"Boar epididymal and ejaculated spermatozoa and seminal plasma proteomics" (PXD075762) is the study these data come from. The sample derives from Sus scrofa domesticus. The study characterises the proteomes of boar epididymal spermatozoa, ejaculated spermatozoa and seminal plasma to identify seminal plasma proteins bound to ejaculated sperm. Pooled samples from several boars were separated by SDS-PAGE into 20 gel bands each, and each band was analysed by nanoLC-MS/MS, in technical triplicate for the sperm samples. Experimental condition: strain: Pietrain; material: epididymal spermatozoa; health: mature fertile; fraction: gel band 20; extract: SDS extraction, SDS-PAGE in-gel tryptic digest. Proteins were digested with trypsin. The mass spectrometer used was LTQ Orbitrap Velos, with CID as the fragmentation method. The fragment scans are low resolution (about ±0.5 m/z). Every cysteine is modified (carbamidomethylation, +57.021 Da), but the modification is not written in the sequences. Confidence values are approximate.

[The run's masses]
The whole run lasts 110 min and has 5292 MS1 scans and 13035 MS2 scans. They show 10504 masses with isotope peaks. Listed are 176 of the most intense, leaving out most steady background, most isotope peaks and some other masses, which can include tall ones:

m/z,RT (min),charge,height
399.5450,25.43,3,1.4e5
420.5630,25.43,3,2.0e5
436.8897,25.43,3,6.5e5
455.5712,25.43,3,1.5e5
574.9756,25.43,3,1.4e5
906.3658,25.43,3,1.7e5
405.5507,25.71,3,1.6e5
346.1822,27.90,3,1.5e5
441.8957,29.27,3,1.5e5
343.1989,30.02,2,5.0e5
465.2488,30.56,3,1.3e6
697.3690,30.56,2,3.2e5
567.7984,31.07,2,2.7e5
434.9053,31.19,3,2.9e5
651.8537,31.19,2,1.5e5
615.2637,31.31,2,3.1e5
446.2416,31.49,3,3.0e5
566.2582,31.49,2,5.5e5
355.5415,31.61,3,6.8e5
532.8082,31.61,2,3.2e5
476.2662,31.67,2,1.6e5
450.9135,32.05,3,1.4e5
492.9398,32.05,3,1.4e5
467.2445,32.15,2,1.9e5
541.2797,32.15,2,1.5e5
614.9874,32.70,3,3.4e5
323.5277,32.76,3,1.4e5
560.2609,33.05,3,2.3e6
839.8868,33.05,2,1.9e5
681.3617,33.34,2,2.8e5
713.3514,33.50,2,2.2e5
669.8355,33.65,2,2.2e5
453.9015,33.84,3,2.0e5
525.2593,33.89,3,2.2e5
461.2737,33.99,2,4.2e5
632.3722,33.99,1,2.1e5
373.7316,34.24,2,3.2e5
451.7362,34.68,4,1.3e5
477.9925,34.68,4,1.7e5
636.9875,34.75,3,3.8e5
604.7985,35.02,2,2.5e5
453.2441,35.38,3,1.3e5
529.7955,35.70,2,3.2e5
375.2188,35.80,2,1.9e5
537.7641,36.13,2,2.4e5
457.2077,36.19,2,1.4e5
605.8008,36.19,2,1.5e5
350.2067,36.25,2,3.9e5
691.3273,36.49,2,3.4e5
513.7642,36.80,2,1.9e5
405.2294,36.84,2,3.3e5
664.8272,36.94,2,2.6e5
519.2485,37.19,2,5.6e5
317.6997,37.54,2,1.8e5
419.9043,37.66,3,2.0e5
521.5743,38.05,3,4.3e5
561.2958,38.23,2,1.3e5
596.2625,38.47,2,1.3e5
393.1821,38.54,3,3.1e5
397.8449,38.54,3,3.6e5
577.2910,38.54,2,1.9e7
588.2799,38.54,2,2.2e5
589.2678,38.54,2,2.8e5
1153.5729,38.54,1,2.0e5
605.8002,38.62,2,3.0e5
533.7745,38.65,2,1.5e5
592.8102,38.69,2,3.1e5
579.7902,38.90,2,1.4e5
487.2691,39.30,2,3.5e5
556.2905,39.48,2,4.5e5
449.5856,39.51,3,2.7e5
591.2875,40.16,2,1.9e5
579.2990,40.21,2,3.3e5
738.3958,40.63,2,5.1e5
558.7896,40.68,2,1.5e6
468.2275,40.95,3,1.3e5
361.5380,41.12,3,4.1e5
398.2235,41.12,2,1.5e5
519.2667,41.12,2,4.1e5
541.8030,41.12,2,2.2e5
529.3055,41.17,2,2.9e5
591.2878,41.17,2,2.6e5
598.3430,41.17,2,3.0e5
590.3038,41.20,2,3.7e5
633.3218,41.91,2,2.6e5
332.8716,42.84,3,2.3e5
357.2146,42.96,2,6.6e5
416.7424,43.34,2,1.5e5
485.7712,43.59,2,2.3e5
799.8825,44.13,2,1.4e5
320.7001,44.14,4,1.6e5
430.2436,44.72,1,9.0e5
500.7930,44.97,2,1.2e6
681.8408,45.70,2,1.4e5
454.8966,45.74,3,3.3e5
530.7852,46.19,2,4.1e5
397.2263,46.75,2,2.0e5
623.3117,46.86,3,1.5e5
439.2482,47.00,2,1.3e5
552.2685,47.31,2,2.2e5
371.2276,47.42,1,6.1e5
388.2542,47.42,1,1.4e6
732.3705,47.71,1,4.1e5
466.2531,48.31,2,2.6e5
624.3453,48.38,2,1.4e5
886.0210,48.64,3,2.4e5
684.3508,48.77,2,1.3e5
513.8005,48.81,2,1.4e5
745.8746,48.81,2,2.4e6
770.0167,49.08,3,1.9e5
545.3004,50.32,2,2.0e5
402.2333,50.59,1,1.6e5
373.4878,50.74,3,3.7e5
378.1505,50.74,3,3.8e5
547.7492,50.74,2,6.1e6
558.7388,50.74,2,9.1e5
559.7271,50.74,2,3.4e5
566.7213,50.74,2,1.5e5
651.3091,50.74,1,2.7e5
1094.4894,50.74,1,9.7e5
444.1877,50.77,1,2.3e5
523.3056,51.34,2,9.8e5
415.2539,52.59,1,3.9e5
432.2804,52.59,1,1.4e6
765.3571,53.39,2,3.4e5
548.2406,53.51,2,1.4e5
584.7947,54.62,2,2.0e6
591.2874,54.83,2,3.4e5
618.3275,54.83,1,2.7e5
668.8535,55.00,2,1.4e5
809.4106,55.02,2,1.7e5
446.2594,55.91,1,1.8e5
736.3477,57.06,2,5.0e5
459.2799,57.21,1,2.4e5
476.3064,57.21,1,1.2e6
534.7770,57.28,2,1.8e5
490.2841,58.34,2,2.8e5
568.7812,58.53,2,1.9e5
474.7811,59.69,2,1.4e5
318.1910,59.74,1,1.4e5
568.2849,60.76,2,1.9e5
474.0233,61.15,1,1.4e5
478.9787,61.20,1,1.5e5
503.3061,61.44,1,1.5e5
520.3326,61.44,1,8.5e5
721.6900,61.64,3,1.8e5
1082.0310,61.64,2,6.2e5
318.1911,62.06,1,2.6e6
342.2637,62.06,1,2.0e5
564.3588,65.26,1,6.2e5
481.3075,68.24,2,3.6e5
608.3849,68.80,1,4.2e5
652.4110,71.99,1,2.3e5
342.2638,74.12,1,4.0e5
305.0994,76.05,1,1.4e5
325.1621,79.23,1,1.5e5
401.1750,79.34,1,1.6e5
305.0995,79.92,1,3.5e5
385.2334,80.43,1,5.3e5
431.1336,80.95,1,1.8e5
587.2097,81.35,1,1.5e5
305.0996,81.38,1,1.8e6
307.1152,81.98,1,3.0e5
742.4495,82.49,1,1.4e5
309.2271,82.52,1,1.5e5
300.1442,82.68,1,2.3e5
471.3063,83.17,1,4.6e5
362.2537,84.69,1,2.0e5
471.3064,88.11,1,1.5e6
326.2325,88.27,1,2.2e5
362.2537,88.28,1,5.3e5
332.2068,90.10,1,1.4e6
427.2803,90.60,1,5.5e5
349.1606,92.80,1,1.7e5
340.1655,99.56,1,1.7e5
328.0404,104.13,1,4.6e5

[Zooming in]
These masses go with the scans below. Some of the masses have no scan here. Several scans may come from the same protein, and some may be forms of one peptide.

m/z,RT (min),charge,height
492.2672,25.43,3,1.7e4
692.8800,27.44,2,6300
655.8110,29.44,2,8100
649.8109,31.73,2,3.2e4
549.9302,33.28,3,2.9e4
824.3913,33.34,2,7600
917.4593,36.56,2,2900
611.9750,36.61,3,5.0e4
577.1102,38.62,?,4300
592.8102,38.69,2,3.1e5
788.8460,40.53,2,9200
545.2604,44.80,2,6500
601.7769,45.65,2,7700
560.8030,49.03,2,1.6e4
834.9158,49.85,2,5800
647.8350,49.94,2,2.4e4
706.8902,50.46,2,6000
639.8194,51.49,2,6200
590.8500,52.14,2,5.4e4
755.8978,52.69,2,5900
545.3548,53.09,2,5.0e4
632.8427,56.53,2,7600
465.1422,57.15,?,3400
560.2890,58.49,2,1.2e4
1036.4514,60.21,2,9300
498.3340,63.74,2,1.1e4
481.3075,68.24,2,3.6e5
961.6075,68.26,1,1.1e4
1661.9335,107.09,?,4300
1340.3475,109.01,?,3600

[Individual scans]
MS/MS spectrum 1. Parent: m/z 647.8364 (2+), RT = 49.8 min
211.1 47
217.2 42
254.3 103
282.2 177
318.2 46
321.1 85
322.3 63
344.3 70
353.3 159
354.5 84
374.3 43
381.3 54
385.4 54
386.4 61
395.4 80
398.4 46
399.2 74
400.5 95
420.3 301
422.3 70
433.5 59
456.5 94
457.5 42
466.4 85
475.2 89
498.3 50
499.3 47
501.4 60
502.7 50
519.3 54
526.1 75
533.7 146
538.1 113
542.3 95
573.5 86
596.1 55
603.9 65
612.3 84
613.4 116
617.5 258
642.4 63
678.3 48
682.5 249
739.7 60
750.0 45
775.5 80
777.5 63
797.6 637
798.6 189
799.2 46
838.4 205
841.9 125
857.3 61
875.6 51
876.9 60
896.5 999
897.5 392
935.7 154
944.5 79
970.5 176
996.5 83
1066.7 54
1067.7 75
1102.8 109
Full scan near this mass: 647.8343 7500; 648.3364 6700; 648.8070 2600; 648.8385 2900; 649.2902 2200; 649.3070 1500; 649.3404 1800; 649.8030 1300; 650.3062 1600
Fragment ions: 420.3 (y4), 519.3 (y5), 682.5 (y6), 797.6 (y7), 896.5 (y8), 1066.7 (y10), 498.3 (b5), 613.4 (b6), 875.6 (b8), 501.4 (y5-H2O), 282.2 (b3-H2O), 381.3 (b4-H2O), 944.5 (b9-H2O), 798.6 (y7 isotope), 897.5 (y8 isotope)
Candidates:
- EVAVVDYVSSAR (prob. 0.99)
From: 85/88 kDa calcium-independent phospholipase A2 (PLA2G6, A0A8D0SZ31)

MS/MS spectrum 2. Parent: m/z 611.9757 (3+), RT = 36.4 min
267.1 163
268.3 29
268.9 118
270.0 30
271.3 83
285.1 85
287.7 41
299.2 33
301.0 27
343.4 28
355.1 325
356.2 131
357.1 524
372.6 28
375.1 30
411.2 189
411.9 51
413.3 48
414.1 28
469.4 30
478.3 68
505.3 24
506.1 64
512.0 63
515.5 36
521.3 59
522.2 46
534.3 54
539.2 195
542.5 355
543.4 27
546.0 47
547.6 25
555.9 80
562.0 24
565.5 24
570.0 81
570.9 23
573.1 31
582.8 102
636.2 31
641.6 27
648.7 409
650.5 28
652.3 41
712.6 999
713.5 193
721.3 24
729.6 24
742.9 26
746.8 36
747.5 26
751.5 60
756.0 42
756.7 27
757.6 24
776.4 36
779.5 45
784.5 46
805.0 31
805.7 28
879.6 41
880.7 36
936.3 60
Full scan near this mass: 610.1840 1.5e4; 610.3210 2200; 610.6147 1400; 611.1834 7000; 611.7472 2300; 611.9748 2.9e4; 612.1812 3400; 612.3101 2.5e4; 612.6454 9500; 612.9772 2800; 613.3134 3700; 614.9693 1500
Fragment ions: 357.1 (y5 2+), 648.7 (y11 2+), 712.6 (y12 2+), 776.4 (y14 2+), 411.2 (b5), 539.2 (b6), 271.3 (y2-NH3)
Candidates:
- GQPGAKGEPGEIYFDIR (prob. 0.85)
From: Collagen alpha-1(IV) chain isoform 1 preproprotein (A0A480S5B8)

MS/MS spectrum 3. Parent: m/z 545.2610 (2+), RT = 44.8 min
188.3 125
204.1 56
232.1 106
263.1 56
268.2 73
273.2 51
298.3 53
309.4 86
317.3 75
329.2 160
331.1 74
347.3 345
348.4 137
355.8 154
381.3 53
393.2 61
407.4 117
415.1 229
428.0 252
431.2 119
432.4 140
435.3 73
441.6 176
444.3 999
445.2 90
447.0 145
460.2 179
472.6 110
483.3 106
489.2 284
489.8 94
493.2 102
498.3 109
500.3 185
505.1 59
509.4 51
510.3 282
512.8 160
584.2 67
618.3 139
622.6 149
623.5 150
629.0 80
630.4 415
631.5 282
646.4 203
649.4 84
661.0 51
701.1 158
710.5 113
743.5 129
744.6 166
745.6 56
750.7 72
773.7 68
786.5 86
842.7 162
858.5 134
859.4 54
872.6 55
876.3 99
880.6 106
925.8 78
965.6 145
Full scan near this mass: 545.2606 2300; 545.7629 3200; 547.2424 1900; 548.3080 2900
Fragment ions: 347.3 (y3), 444.3 (y4), 630.4 (y5), 858.5 (y7), 232.1 (b2), 460.2 (b4), 646.4 (b5), 204.1 (a2), 329.2 (b3-H2O or y3-H2O), 743.5 (y6 or b6), 445.2 (y4 isotope), 859.4 (y7 isotope)
Candidates:
- CADLWPATR (prob. 0.99)
From: Maestro heat like repeat family member 1 (A0A4X1UPW3)

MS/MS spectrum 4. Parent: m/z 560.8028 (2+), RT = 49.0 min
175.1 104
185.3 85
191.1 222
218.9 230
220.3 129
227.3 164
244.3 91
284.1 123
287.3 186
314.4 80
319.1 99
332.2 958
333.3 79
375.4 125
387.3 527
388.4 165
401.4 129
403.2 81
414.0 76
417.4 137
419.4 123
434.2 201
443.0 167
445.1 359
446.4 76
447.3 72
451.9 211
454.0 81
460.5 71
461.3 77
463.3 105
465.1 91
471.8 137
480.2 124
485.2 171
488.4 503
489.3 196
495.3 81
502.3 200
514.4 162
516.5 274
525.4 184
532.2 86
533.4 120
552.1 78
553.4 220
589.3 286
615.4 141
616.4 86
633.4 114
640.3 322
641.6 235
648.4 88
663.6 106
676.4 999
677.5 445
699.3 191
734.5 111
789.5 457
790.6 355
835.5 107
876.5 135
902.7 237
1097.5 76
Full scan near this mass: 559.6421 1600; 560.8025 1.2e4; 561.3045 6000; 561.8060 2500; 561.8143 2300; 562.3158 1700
Fragment ions: 175.1 (y1), 387.3 (y3), 488.4 (y4), 589.3 (y5), 676.4 (y6), 789.5 (y7), 902.7 (y8), 451.9 (y8 2+), 525.4 (y9 2+), 218.9 (b2), 332.2 (b3), 445.1 (b4), 633.4 (b6), 734.5 (b7), 314.4 (b3-H2O), 514.4 (b5-H2O), 615.4 (b6-H2O), 191.1 (a2), 417.4 (a4), 552.1 (precursor-H2O 2+), 388.4 (y3 isotope), 489.3 (y4 isotope), 677.5 (y6 isotope)
Candidates:
- AFLLSTTPDR (prob. 0.99)
From: a variant or close relative of Maestro heat like repeat family member 1 (A0A4X1UPW3)

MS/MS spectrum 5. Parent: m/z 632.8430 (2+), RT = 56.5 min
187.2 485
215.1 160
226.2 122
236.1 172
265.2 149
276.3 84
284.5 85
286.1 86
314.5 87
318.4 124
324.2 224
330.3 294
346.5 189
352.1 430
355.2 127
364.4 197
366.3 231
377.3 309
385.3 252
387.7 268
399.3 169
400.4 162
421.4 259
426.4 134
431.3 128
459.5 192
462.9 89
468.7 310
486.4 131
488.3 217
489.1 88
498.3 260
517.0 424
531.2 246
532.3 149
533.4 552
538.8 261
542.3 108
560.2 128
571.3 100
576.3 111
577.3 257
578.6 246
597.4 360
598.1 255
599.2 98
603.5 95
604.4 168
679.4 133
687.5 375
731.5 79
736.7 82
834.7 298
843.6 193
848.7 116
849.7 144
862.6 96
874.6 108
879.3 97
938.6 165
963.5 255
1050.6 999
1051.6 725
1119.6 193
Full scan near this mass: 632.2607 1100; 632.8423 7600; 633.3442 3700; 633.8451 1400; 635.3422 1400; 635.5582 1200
Fragment ions: 276.3 (y2), 687.5 (y6), 834.7 (y7), 963.5 (y8), 1050.6 (y9), 215.1 (b2), 431.3 (b4), 731.5 (b7-NH3), 187.2 (a2), 517.0 (y9-H2O 2+ or y4), 1051.6 (y9 isotope)
Candidates:
- TLSEFGLIQEK (prob. 0.99)
From: Complex I assembly factor ACAD9, mitochondrial (ACAD9, A0A8D1U5F4)

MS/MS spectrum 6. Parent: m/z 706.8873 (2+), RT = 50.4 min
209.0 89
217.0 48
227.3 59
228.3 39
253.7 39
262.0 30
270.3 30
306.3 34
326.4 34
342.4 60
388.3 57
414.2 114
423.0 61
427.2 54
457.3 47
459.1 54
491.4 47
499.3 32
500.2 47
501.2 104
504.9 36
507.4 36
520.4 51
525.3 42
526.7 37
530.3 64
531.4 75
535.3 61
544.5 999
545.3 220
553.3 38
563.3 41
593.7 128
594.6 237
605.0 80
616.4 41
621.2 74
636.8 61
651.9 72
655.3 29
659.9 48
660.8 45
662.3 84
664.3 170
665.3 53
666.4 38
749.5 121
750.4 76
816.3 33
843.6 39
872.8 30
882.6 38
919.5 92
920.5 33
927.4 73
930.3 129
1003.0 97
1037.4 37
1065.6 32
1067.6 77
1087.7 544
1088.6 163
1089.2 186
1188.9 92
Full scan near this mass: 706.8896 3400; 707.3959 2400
Fragment ions: 662.3 (y6), 749.5 (y7), 919.5 (y9), 1087.7 (y11), 544.5 (y11 2+), 227.3 (b2), 326.4 (b3), 664.3 (b7), 209.0 (b2-H2O), 665.3 (b7 isotope), 750.4 (y7 isotope), 920.5 (y9 isotope), 1088.6 (y11 isotope)
Candidates:
- LLVPAGISEGETAR (prob. 0.90)
From: Adenylate kinase 8 (AK8, A0A4X1T4U3)

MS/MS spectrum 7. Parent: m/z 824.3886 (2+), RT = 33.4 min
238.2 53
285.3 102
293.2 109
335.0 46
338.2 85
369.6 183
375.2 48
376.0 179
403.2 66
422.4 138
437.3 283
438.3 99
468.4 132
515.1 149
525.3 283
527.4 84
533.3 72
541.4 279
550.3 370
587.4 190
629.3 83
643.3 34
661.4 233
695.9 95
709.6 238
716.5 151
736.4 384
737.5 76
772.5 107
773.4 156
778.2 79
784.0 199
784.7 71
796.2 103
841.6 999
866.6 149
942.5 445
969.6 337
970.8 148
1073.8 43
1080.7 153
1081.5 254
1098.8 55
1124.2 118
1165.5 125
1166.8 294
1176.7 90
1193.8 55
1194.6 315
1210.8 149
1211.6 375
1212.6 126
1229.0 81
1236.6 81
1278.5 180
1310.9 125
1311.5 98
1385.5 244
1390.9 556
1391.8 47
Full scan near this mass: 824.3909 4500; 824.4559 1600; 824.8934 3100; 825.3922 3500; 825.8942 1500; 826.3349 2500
Fragment ions: 338.2 (y2), 437.3 (y3), 784.7 (y6), 841.6 (y7), 969.6 (y8), 1098.8 (y9), 1390.9 (y11), 695.9 (y11 2+), 1211.6 (b10), 1310.9 (b11), 403.2 (b3-H2O), 533.3 (b4-NH3), 661.4 (b5-H2O), 1193.8 (b10-H2O), 1194.6 (b10-NH3), 550.3 (b4 or y4), 1080.7 (y9-H2O or b9-H2O), 1081.5 (b9-NH3 or y9-NH3), 438.3 (y3 isotope), 970.8 (y8 isotope), 1212.6 (b10 isotope), 1391.8 (y11 isotope)
Candidates:
- EQYEEQGPHIVYR (prob. 0.99)
From: Actin like 9 (ACTL9, A0A4X1VLN3)

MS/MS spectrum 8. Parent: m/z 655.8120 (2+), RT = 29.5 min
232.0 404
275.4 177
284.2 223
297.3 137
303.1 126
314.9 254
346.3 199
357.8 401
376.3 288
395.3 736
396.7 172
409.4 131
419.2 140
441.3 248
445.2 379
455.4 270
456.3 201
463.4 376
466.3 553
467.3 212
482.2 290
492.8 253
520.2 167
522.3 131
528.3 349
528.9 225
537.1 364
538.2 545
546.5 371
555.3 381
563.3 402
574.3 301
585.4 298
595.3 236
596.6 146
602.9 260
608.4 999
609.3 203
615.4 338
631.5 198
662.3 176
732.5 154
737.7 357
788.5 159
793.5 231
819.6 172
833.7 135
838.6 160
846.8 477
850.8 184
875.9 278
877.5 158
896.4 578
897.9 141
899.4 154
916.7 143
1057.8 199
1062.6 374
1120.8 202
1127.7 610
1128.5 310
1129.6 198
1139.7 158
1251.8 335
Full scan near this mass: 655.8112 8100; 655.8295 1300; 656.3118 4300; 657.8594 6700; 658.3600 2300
Fragment ions: 232.0 (y2), 395.3 (y3), 466.3 (y4), 537.1 (y5), 608.4 (y6), 838.6 (y8), 528.3 (y10 2+), 574.3 (b6), 877.5 (y9-H2O), 455.4 (b5-H2O), 467.3 (y4 isotope), 609.3 (y6 isotope)
Candidates:
- LAACGTEAAAYGR (prob. 0.99)
From: NADH:ubiquinone oxidoreductase complex assembly factor 8 (A0A4X1UEL3)

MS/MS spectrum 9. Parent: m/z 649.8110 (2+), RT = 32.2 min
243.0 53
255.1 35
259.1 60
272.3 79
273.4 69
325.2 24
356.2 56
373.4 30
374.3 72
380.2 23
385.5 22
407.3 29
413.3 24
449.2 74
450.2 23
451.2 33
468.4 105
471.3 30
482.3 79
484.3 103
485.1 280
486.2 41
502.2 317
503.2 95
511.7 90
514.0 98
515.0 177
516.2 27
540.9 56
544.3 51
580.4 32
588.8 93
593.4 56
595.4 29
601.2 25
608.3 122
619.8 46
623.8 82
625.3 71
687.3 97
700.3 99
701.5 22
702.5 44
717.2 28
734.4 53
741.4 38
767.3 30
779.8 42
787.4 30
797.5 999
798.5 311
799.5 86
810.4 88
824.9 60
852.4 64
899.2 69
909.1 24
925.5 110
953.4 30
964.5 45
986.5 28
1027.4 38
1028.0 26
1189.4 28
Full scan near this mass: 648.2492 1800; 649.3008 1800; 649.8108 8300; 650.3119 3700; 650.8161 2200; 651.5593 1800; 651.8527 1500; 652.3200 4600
Fragment ions: 272.3 (y2), 385.5 (y3), 700.3 (y6), 797.5 (y7), 925.5 (y8), 374.3 (b4), 502.2 (b5), 767.3 (b8), 1027.4 (b10), 255.1 (y2-NH3), 356.2 (b4-H2O), 484.3 (b5-H2O), 485.1 (b5-NH3), 486.2 (b5-NH3 isotope), 503.2 (b5 isotope), 798.5 (y7 isotope)
Candidates:
- DSGNQPPAM[+15.9949]LPR (prob. 0.99)
From: Glutathione S-transferase kappa 1 (A0A480THA1)

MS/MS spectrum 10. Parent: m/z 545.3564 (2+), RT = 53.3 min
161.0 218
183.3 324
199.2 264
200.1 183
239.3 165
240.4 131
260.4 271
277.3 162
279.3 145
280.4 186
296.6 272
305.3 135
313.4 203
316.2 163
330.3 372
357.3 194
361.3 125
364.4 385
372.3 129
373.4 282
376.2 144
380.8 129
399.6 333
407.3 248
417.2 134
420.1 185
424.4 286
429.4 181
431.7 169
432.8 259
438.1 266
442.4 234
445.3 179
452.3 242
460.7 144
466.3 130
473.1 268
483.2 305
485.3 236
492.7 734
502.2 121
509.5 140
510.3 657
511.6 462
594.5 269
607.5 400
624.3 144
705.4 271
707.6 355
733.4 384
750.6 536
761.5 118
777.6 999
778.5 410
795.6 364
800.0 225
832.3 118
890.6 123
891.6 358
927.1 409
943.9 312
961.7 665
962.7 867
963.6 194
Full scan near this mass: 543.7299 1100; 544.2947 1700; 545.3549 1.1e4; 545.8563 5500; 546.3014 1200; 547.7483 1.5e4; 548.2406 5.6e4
Fragment ions: 260.4 (y2), 373.4 (y3), 607.5 (y5), 777.6 (y7), 890.6 (y8), 961.7 (y9), 313.4 (b3), 943.9 (b9), 442.4 (y4-H2O), 183.3 (b2-NH3), 778.5 (y7 isotope)
Candidates:
- KAIAVFSILK (prob. 0.99)
From: Sperm equatorial segment protein 1 (SPESP1, A0A8D1HK53)

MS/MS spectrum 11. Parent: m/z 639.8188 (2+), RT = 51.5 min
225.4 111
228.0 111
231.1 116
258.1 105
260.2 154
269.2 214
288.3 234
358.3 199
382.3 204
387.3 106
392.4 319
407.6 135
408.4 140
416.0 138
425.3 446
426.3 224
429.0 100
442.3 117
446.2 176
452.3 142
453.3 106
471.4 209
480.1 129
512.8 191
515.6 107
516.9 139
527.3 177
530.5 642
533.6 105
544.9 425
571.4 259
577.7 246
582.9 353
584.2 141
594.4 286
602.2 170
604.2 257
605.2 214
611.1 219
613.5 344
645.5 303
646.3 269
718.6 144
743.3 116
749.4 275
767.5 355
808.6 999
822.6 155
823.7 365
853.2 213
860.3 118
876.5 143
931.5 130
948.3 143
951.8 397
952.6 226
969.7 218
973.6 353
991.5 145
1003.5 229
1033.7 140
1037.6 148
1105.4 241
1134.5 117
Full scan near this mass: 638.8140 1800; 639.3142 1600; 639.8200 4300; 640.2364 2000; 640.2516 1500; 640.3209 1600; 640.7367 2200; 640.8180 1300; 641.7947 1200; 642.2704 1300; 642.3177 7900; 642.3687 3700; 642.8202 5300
Fragment ions: 288.3 (y2), 530.5 (y4), 645.5 (y5), 808.6 (y6), 358.3 (b3), 471.4 (b4), 749.4 (b6), 991.5 (b8), 973.6 (b8-H2O)
Candidates:
- ELDLYDNQIR (prob. 0.80)
From: Protein phosphatase 1 regulatory subunit 7 (A0A8D1WKB8), if the peptide is right

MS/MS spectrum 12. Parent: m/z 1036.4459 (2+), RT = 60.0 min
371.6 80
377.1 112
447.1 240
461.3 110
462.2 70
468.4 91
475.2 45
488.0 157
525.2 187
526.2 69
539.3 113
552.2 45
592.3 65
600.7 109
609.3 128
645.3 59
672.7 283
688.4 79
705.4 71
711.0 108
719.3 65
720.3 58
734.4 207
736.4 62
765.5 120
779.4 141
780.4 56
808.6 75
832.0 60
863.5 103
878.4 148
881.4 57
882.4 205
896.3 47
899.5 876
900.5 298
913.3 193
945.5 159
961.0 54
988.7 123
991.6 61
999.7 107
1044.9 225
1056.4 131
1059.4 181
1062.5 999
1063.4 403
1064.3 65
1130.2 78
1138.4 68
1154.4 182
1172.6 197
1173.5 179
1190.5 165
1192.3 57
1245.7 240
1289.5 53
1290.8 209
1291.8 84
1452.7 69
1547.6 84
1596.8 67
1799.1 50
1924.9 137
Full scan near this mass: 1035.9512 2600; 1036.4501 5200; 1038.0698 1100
Fragment ions: 525.2 (y4), 688.4 (y5), 899.5 (y7), 1062.5 (y8), 1190.5 (y9), 1289.5 (y10), 645.3 (y10 2+), 1452.7 (y11), 1172.6 (b9), 1924.9 (b15), 882.4 (y7-NH3), 863.5 (b7-H2O), 991.6 (b8-H2O), 1154.4 (b9-H2O), 526.2 (y4 isotope), 900.5 (y7 isotope), 1063.4 (y8 isotope), 1173.5 (b9 isotope)
Candidates:
- ICDTEYVQYPNYCAFK as its M+1 isotope (prob. 0.85)
From: Acrosin-binding protein (ACRBP, Q29016)

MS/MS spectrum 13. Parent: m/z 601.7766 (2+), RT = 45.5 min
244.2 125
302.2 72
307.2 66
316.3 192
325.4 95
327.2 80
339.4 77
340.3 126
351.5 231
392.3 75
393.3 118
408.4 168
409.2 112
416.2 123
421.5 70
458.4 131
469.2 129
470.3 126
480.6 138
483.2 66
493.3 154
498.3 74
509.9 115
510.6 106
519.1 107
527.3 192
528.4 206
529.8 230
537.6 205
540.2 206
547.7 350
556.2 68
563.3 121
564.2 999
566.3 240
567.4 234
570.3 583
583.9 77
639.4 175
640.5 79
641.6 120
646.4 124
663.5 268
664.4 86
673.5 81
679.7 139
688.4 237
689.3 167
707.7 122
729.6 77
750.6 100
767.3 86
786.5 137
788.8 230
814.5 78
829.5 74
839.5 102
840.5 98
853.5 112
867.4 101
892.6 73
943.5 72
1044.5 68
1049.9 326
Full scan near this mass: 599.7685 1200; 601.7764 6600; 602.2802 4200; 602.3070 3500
Fragment ions: 393.3 (y3), 564.2 (y5), 663.5 (y6), 340.3 (b3), 469.2 (b4), 540.2 (b5), 639.4 (b6), 646.4 (y6-NH3), 640.5 (b6 isotope), 664.4 (y6 isotope)
Candidates:
- [-17.0265]-QLDEAVGNM[+15.9949]AR (prob. 0.98)
From: A-kinase anchoring protein 4 (AKAP4, A0A286ZWH7)

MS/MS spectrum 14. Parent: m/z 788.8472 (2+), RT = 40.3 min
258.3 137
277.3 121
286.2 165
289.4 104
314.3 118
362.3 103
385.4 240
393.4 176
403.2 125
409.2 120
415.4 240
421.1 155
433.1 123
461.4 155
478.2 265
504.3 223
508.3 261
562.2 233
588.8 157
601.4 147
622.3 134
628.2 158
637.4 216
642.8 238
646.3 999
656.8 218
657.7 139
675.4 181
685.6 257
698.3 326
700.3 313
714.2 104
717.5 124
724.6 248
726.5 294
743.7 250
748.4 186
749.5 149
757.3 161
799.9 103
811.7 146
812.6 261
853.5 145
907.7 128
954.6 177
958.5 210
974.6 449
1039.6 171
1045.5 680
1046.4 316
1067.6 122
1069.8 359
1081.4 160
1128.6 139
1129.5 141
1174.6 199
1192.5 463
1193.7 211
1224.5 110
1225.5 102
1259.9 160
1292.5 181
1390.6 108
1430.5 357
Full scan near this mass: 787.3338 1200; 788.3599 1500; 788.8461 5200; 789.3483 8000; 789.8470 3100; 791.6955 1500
Fragment ions: 393.4 (y3), 508.3 (y4), 724.6 (y6), 958.5 (y8), 1045.5 (y9), 1192.5 (y10), 646.3 (y11 2+), 1390.6 (y12), 286.2 (b3), 385.4 (b4), 853.5 (b8), 954.6 (b9), 1430.5 (b13), 601.4 (b6-H2O), 748.4 (b7-H2O), 258.3 (a3), 504.3 (a5), 1046.4 (y9 isotope), 1193.7 (y10 isotope)
Candidates:
- ADVVM[+15.9949]SM[+15.9949]STDDFVK (prob. 0.99)
From: Hydroxysteroid dehydrogenase-like protein 2 (A0A8D0ZBJ9)

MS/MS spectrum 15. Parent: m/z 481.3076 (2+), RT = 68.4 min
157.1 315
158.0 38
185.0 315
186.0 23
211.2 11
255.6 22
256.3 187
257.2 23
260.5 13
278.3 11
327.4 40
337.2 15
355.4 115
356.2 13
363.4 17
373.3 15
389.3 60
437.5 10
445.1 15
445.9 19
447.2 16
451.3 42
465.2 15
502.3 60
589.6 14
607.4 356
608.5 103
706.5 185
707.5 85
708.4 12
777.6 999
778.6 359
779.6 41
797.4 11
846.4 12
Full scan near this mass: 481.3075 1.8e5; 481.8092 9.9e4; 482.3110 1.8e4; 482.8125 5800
Relative to scan 10, this peptide measures about 128.10 Da lighter. Shared peaks include that scan's y5 and y7. Moved by the same mass: scan 10's b3 to 185.0 (b2 here).
Fragment ions: 607.4 (y5), 706.5 (y6), 777.6 (y7), 389.3 (y7 2+), 185.0 (b2), 256.3 (b3), 502.3 (b5), 157.1 (a2), 327.4 (a4), 355.4 (b4 or y3-H2O), 608.5 (y5 isotope), 707.5 (y6 isotope), 778.6 (y7 isotope)
Candidates:
- AIAVFSILK (prob. 0.99)
From: Sperm equatorial segment protein 1 (SPESP1, A0A8D1HK53)

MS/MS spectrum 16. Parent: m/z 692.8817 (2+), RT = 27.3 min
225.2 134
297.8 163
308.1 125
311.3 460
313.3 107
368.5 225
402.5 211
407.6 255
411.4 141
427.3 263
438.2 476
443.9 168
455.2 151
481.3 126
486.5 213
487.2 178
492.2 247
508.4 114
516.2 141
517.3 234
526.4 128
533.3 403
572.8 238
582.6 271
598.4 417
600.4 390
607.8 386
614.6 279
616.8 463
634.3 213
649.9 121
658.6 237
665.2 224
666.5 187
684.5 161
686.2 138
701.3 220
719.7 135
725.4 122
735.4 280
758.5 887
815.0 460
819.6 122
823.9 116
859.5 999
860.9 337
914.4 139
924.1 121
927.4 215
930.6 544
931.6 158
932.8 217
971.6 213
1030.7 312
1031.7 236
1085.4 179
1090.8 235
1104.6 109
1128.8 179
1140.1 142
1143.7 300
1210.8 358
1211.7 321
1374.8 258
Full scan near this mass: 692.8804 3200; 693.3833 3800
Fragment ions: 402.5 (y3), 517.3 (y4), 614.6 (y5), 758.5 (y7), 859.5 (y8), 930.6 (y9), 1143.7 (y11), 607.8 (y12 2+), 526.4 (b6), 1210.8 (b13), 508.4 (b6-H2O), 666.5 (b8-H2O), 427.3 (a5), 931.6 (y9 isotope), 1211.7 (b13 isotope)
Candidates:
- GLANVATGSPDKVR (prob. 0.99)
From: Maestro heat like repeat family member 1 (A0A4X1UPW3)

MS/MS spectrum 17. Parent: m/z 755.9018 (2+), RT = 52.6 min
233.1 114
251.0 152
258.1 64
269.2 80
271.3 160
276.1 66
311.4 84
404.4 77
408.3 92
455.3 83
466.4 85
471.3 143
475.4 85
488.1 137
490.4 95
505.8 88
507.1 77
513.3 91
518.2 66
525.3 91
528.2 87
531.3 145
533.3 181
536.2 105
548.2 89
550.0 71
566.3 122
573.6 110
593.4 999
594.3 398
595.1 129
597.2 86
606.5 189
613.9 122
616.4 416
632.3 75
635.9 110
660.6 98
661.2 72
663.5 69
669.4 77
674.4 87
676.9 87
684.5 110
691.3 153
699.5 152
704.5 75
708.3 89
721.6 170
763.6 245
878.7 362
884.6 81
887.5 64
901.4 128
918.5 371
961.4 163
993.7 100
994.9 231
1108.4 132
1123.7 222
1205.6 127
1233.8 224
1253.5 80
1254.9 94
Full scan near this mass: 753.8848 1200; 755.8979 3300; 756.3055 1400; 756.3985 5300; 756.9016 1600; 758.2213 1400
Fragment ions: 918.5 (y9), 536.2 (b4), 518.2 (b4-H2O), 251.0 (a2), 593.4 (y6 or b5)
Candidates:
- YDRTGIVLSANSSK (prob. 0.40)
From: GPN-loop GTPase (A0A8D1WH66), if the peptide is right

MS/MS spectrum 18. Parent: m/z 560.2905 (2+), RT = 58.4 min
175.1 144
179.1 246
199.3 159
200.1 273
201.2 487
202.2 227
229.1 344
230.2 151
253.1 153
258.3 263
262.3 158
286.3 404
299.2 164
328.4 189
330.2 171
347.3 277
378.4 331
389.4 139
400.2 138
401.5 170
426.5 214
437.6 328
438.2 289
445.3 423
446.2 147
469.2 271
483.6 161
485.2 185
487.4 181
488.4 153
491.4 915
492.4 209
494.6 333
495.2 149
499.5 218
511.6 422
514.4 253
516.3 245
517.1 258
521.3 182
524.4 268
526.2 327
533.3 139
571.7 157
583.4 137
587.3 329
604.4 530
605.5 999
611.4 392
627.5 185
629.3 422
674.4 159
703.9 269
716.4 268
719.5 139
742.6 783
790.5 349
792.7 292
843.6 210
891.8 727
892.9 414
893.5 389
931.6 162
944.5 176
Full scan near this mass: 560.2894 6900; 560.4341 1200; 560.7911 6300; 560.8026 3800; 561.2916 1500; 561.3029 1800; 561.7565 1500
Fragment ions: 378.4 (y3), 491.4 (y4), 604.4 (y5), 790.5 (y7), 891.8 (y8), 229.1 (b2), 330.2 (b3), 445.3 (b4), 516.3 (b5), 629.3 (b6), 742.6 (b7), 200.1 (y2-H2O), 611.4 (b6-H2O), 201.2 (a2), 446.2 (b4 isotope), 492.4 (y4 isotope), 892.9 (y8 isotope)
Candidates:
- DLTDAIICAK (prob. 0.99)
From: Lysozyme-like protein 1 (LOC100517051, A0A8D0UA14)

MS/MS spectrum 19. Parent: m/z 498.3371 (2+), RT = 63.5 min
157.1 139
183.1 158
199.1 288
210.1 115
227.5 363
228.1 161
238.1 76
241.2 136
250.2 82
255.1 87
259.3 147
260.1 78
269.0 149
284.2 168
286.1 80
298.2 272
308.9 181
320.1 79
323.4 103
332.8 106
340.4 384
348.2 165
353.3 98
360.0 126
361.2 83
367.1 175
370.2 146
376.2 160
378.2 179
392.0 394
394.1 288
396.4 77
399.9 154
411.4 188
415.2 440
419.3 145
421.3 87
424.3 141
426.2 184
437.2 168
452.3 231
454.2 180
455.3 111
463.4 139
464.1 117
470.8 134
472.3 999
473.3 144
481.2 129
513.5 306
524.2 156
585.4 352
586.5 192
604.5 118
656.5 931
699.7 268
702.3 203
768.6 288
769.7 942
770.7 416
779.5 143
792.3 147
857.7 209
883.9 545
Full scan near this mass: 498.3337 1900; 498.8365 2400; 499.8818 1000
Fragment ions: 472.3 (y4), 585.4 (y5), 656.5 (y6), 769.7 (y7), 227.5 (b2), 340.4 (b3), 411.4 (b4), 473.3 (y4 isotope), 770.7 (y7 isotope)
Candidates:
- ILLALPTVR (prob. 0.90)
From: Protein phosphatase 1 regulatory subunit 7 (A0A8D1WKB8)

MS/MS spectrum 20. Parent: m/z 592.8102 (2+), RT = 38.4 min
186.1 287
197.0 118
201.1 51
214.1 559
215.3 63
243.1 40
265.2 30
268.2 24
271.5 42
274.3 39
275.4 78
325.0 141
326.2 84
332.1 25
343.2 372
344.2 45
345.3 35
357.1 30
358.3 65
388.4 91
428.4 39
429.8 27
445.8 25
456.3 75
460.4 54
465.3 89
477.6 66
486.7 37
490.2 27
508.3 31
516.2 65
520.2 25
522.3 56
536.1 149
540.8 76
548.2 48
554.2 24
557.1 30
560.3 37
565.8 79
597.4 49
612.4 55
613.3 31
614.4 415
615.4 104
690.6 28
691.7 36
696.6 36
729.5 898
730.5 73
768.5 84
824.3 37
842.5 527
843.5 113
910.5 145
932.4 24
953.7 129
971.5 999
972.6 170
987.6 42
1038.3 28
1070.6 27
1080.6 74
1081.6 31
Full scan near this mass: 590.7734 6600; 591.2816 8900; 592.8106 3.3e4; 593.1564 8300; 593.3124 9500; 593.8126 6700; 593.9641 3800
Fragment ions: 460.4 (y4), 842.5 (y7), 971.5 (y8), 214.1 (b2), 343.2 (b3), 910.5 (b8), 197.0 (b2-NH3), 186.1 (a2), 843.5 (y7 isotope), 972.6 (y8 isotope)
Candidates:
- RGEREPGQQK (prob. 0.85)
From: Reverse transcriptase/retrotransposon-derived protein RNase H-like domain-containing protein (A0A8W4F9I5)

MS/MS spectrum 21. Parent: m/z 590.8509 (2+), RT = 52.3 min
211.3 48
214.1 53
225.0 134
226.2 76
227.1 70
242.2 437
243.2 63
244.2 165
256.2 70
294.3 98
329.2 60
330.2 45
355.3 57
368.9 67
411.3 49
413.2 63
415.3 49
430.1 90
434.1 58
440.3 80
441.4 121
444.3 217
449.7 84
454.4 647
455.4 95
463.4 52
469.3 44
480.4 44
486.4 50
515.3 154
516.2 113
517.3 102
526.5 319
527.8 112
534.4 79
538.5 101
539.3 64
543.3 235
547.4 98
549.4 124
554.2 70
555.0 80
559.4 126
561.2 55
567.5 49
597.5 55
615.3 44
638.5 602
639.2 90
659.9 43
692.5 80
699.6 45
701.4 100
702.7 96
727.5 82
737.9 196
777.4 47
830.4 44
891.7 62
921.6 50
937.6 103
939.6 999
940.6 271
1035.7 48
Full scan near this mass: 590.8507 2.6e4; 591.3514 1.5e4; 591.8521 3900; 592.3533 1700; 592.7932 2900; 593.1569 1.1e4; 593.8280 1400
Fragment ions: 244.2 (y2), 454.4 (y4), 567.5 (y5), 638.5 (y6), 939.6 (y9), 534.4 (y10 2+), 242.2 (b2), 329.2 (b3), 444.3 (b4), 543.3 (b5), 727.5 (b7), 937.6 (b9), 921.6 (y9-H2O), 515.3 (a5), 455.4 (y4 isotope), 940.6 (y9 isotope)
Candidates:
- LQSDVAIPIPK (prob. 0.99)
From: Quinone oxidoreductase (CRYZ, Q0MVN8)

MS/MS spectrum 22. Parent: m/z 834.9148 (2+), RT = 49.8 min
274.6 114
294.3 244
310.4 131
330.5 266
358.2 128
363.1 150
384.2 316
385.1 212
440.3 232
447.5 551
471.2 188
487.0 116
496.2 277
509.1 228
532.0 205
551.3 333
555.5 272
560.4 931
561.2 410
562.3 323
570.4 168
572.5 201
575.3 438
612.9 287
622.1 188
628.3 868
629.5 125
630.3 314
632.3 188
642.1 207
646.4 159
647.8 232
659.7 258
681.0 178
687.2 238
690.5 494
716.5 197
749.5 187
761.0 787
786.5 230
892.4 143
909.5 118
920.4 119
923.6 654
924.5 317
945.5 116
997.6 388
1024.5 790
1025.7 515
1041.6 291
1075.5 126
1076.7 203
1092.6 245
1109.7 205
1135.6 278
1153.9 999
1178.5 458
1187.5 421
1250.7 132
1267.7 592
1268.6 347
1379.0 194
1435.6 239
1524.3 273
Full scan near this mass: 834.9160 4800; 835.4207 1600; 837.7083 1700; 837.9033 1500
Fragment ions: 447.5 (y4), 560.4 (y5), 659.7 (y6), 923.6 (y8), 1024.5 (y9), 1153.9 (y10), 1267.7 (y11), 909.5 (b7), 1109.7 (b9), 1250.7 (y11-NH3), 384.2 (b3-H2O), 628.3 (b5-NH3), 892.4 (b7-NH3), 1092.6 (b9-NH3), 561.2 (y5 isotope), 629.5 (b5-NH3 isotope), 924.5 (y8 isotope), 1025.7 (y9 isotope), 1268.6 (y11 isotope)
Candidates:
- CLQNETYTVLTQAK (prob. 0.99)
From: Acrosin-binding protein (ACRBP, Q29016)

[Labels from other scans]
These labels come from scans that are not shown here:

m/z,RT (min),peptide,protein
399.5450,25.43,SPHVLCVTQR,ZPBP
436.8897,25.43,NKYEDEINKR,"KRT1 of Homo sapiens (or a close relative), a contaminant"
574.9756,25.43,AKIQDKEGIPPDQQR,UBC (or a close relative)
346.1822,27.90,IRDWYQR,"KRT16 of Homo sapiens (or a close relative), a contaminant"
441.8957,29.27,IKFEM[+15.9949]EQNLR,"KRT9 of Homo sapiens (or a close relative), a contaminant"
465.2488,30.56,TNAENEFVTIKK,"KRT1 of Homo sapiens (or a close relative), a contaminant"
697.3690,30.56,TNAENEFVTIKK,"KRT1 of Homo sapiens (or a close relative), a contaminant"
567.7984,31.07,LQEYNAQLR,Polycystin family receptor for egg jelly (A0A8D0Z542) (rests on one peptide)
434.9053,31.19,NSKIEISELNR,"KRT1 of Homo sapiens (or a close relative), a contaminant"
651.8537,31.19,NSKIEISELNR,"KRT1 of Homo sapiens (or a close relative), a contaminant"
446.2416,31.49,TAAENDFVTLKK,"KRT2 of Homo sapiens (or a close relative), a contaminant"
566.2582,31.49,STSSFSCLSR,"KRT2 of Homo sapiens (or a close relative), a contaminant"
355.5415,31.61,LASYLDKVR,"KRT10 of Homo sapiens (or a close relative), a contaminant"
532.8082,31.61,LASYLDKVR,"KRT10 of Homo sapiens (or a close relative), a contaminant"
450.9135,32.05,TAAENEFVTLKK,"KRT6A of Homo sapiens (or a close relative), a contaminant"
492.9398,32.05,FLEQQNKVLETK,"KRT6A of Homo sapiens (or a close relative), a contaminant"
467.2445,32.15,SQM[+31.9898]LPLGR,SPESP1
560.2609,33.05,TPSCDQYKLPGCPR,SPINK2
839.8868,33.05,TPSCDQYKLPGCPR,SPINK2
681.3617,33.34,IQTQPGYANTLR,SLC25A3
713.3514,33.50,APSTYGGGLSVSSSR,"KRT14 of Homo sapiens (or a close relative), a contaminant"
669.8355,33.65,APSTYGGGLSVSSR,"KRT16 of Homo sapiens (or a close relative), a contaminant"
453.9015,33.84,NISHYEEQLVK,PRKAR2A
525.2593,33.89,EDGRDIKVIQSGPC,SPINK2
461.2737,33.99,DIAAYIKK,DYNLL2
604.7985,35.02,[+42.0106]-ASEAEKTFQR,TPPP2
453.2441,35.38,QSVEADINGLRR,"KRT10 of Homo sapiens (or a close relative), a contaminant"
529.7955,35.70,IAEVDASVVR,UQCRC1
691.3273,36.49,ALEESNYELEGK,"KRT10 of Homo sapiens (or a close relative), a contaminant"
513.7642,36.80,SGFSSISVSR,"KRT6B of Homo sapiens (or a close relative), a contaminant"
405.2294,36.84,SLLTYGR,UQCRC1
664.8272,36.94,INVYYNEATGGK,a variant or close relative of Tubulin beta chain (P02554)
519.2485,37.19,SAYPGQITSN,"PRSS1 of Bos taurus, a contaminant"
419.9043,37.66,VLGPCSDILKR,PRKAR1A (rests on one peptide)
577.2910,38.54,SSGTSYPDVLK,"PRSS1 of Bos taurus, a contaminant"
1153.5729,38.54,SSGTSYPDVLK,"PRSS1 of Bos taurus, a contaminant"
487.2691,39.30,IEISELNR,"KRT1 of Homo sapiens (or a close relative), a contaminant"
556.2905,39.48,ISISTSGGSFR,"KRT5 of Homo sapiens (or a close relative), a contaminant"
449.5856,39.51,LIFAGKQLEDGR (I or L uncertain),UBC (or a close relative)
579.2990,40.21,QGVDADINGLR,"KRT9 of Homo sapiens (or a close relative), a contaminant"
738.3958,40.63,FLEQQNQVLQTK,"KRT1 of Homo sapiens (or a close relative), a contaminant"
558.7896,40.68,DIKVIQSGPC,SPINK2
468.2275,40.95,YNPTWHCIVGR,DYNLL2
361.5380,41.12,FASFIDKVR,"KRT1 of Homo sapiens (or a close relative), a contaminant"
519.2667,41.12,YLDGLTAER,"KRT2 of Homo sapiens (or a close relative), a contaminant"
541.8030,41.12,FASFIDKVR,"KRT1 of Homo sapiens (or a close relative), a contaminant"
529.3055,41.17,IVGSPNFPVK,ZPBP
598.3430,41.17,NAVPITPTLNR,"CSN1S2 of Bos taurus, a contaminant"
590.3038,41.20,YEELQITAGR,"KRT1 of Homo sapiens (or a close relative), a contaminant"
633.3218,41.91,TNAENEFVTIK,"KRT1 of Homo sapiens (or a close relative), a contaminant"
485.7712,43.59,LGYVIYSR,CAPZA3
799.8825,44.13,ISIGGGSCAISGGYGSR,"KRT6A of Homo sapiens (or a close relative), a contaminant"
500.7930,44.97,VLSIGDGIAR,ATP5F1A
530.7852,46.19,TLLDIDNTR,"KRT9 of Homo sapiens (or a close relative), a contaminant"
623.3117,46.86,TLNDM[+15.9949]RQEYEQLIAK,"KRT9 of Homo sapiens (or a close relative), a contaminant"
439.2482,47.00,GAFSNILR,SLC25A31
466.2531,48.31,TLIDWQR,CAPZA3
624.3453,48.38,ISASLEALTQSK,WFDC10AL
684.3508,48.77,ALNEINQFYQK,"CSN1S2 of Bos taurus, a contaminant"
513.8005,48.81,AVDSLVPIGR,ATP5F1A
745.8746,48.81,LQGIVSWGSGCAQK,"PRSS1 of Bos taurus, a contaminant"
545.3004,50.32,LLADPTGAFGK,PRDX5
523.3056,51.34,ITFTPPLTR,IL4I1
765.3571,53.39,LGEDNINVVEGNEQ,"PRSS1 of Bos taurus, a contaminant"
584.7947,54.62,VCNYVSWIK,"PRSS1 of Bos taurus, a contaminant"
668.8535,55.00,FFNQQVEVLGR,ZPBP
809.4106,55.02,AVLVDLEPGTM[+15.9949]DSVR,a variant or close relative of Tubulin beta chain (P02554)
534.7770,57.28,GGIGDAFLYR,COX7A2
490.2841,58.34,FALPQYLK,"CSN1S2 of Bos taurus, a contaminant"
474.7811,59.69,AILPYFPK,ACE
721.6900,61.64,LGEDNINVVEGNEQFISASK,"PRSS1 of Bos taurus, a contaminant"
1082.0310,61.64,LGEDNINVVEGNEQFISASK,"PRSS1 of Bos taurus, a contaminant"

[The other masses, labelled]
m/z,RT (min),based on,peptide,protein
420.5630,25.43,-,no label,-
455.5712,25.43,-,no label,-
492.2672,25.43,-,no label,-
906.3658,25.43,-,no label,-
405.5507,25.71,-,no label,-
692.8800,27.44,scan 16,GLANVATGSPDKVR,Maestro heat like repeat family member 1 (A0A4X1UPW3)
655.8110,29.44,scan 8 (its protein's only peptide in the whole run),LAACGTEAAAYGR,NADH:ubiquinone oxidoreductase complex assembly factor 8 (A0A4X1UEL3) (rests on one peptide)
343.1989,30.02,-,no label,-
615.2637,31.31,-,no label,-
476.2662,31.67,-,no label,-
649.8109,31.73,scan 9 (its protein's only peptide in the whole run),DSGNQPPAM[+15.9949]LPR,Glutathione S-transferase kappa 1 (A0A480THA1) (rests on one peptide)
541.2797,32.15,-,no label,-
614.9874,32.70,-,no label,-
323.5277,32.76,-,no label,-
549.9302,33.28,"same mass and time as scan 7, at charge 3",EQYEEQGPHIVYR,ACTL9
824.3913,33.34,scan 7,EQYEEQGPHIVYR,ACTL9
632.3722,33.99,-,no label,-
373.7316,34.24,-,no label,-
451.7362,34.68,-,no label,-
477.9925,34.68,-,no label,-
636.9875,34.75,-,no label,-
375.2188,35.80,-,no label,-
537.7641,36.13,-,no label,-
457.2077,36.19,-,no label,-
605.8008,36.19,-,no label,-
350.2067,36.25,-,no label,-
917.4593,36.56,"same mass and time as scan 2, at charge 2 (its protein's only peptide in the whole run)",GQPGAKGEPGEIYFDIR,Collagen alpha-1(IV) chain isoform 1 preproprotein (A0A480S5B8) (rests on one peptide)
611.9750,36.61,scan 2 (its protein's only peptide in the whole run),GQPGAKGEPGEIYFDIR,Collagen alpha-1(IV) chain isoform 1 preproprotein (A0A480S5B8) (rests on one peptide)
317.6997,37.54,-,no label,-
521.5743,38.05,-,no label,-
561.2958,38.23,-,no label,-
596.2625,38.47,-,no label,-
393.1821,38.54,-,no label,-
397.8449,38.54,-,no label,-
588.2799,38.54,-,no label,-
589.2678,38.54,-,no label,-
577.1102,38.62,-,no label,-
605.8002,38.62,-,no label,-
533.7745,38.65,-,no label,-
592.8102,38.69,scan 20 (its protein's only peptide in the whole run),RGEREPGQQK,Reverse transcriptase/retrotransposon-derived protein RNase H-like domain-containing protein (A0A8W4F9I5) (rests on one peptide)
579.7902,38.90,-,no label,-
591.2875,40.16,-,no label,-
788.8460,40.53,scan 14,ADVVM[+15.9949]SM[+15.9949]STDDFVK,Hydroxysteroid dehydrogenase-like protein 2 (A0A8D0ZBJ9)
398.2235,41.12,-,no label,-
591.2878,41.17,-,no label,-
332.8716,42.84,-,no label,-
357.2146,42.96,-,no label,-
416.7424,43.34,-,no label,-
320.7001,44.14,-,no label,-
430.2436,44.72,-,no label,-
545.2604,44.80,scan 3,CADLWPATR,Maestro heat like repeat family member 1 (A0A4X1UPW3)
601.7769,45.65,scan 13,[-17.0265]-QLDEAVGNM[+15.9949]AR,AKAP4
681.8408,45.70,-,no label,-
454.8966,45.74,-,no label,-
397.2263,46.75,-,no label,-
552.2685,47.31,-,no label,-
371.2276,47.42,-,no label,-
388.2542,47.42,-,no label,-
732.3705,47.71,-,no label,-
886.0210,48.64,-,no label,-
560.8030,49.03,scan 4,AFLLSTTPDR,a variant or close relative of Maestro heat like repeat family member 1 (A0A4X1UPW3)
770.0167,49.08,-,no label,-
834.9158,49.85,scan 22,CLQNETYTVLTQAK,ACRBP
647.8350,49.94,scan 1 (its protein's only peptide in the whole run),EVAVVDYVSSAR,PLA2G6 (rests on one peptide)
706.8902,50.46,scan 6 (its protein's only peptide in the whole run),LLVPAGISEGETAR,AK8 (rests on one peptide)
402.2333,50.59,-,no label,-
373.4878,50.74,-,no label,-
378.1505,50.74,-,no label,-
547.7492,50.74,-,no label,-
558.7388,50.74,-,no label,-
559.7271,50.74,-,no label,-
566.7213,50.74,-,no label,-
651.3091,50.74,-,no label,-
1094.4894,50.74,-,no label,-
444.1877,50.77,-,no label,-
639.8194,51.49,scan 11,ELDLYDNQIR (uncertain),"Protein phosphatase 1 regulatory subunit 7 (A0A8D1WKB8), if the peptide is right"
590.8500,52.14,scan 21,LQSDVAIPIPK,CRYZ
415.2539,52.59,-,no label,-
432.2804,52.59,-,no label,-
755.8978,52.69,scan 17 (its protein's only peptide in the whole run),YDRTGIVLSANSSK (only a guess),"GPN-loop GTPase (A0A8D1WH66), if the peptide is right (rests on one peptide)"
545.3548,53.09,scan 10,KAIAVFSILK,SPESP1
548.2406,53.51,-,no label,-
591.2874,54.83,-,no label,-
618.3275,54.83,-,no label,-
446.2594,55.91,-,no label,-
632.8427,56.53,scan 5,TLSEFGLIQEK,ACAD9
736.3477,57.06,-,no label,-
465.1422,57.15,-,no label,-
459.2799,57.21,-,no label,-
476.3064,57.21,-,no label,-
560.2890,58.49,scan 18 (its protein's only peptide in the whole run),DLTDAIICAK,Lysozyme-like protein 1 (A0A8D0UA14) (rests on one peptide)
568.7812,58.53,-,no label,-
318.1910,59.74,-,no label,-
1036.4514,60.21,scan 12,ICDTEYVQYPNYCAFK as its M+1 isotope,ACRBP
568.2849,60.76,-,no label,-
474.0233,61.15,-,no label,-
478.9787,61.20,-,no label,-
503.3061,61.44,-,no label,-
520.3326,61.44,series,"probably a PEG-type polymer or detergent, in a series 44.026 Da apart in neutral mass",-
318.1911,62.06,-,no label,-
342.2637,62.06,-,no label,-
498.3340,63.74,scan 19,ILLALPTVR,Protein phosphatase 1 regulatory subunit 7 (A0A8D1WKB8)
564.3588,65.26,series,"probably a PEG-type polymer or detergent, in a series 44.026 Da apart in neutral mass",-
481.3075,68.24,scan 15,AIAVFSILK,SPESP1
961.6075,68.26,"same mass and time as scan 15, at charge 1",AIAVFSILK,SPESP1
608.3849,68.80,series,"probably a PEG-type polymer or detergent, in a series 44.026 Da apart in neutral mass",-
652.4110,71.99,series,"probably a PEG-type polymer or detergent, in a series 44.026 Da apart in neutral mass",-
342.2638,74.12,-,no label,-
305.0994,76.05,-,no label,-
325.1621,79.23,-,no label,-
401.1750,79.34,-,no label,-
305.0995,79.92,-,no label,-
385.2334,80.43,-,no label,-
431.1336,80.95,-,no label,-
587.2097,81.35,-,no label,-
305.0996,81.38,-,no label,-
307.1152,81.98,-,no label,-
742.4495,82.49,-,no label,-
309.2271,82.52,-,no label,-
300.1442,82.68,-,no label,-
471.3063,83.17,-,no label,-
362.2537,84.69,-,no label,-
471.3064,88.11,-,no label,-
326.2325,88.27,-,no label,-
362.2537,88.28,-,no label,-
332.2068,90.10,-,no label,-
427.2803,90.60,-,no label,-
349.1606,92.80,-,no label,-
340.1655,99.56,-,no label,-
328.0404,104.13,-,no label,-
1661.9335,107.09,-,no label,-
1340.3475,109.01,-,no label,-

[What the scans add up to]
- Scans 3, 4 and 16: 3 peptides of Maestro heat like repeat family member 1 (A0A4X1UPW3) or of its close relatives.
- Scans 10 and 15: 2 peptides of Sperm equatorial segment protein 1 (SPESP1, A0A8D1HK53). These scans cover residues 312-321 of its 352 residues.
- Scans 12 and 22: 2 peptides of Acrosin-binding protein (ACRBP, Q29016). These scans cover residues 472-487 and 505-518 of its 539 residues.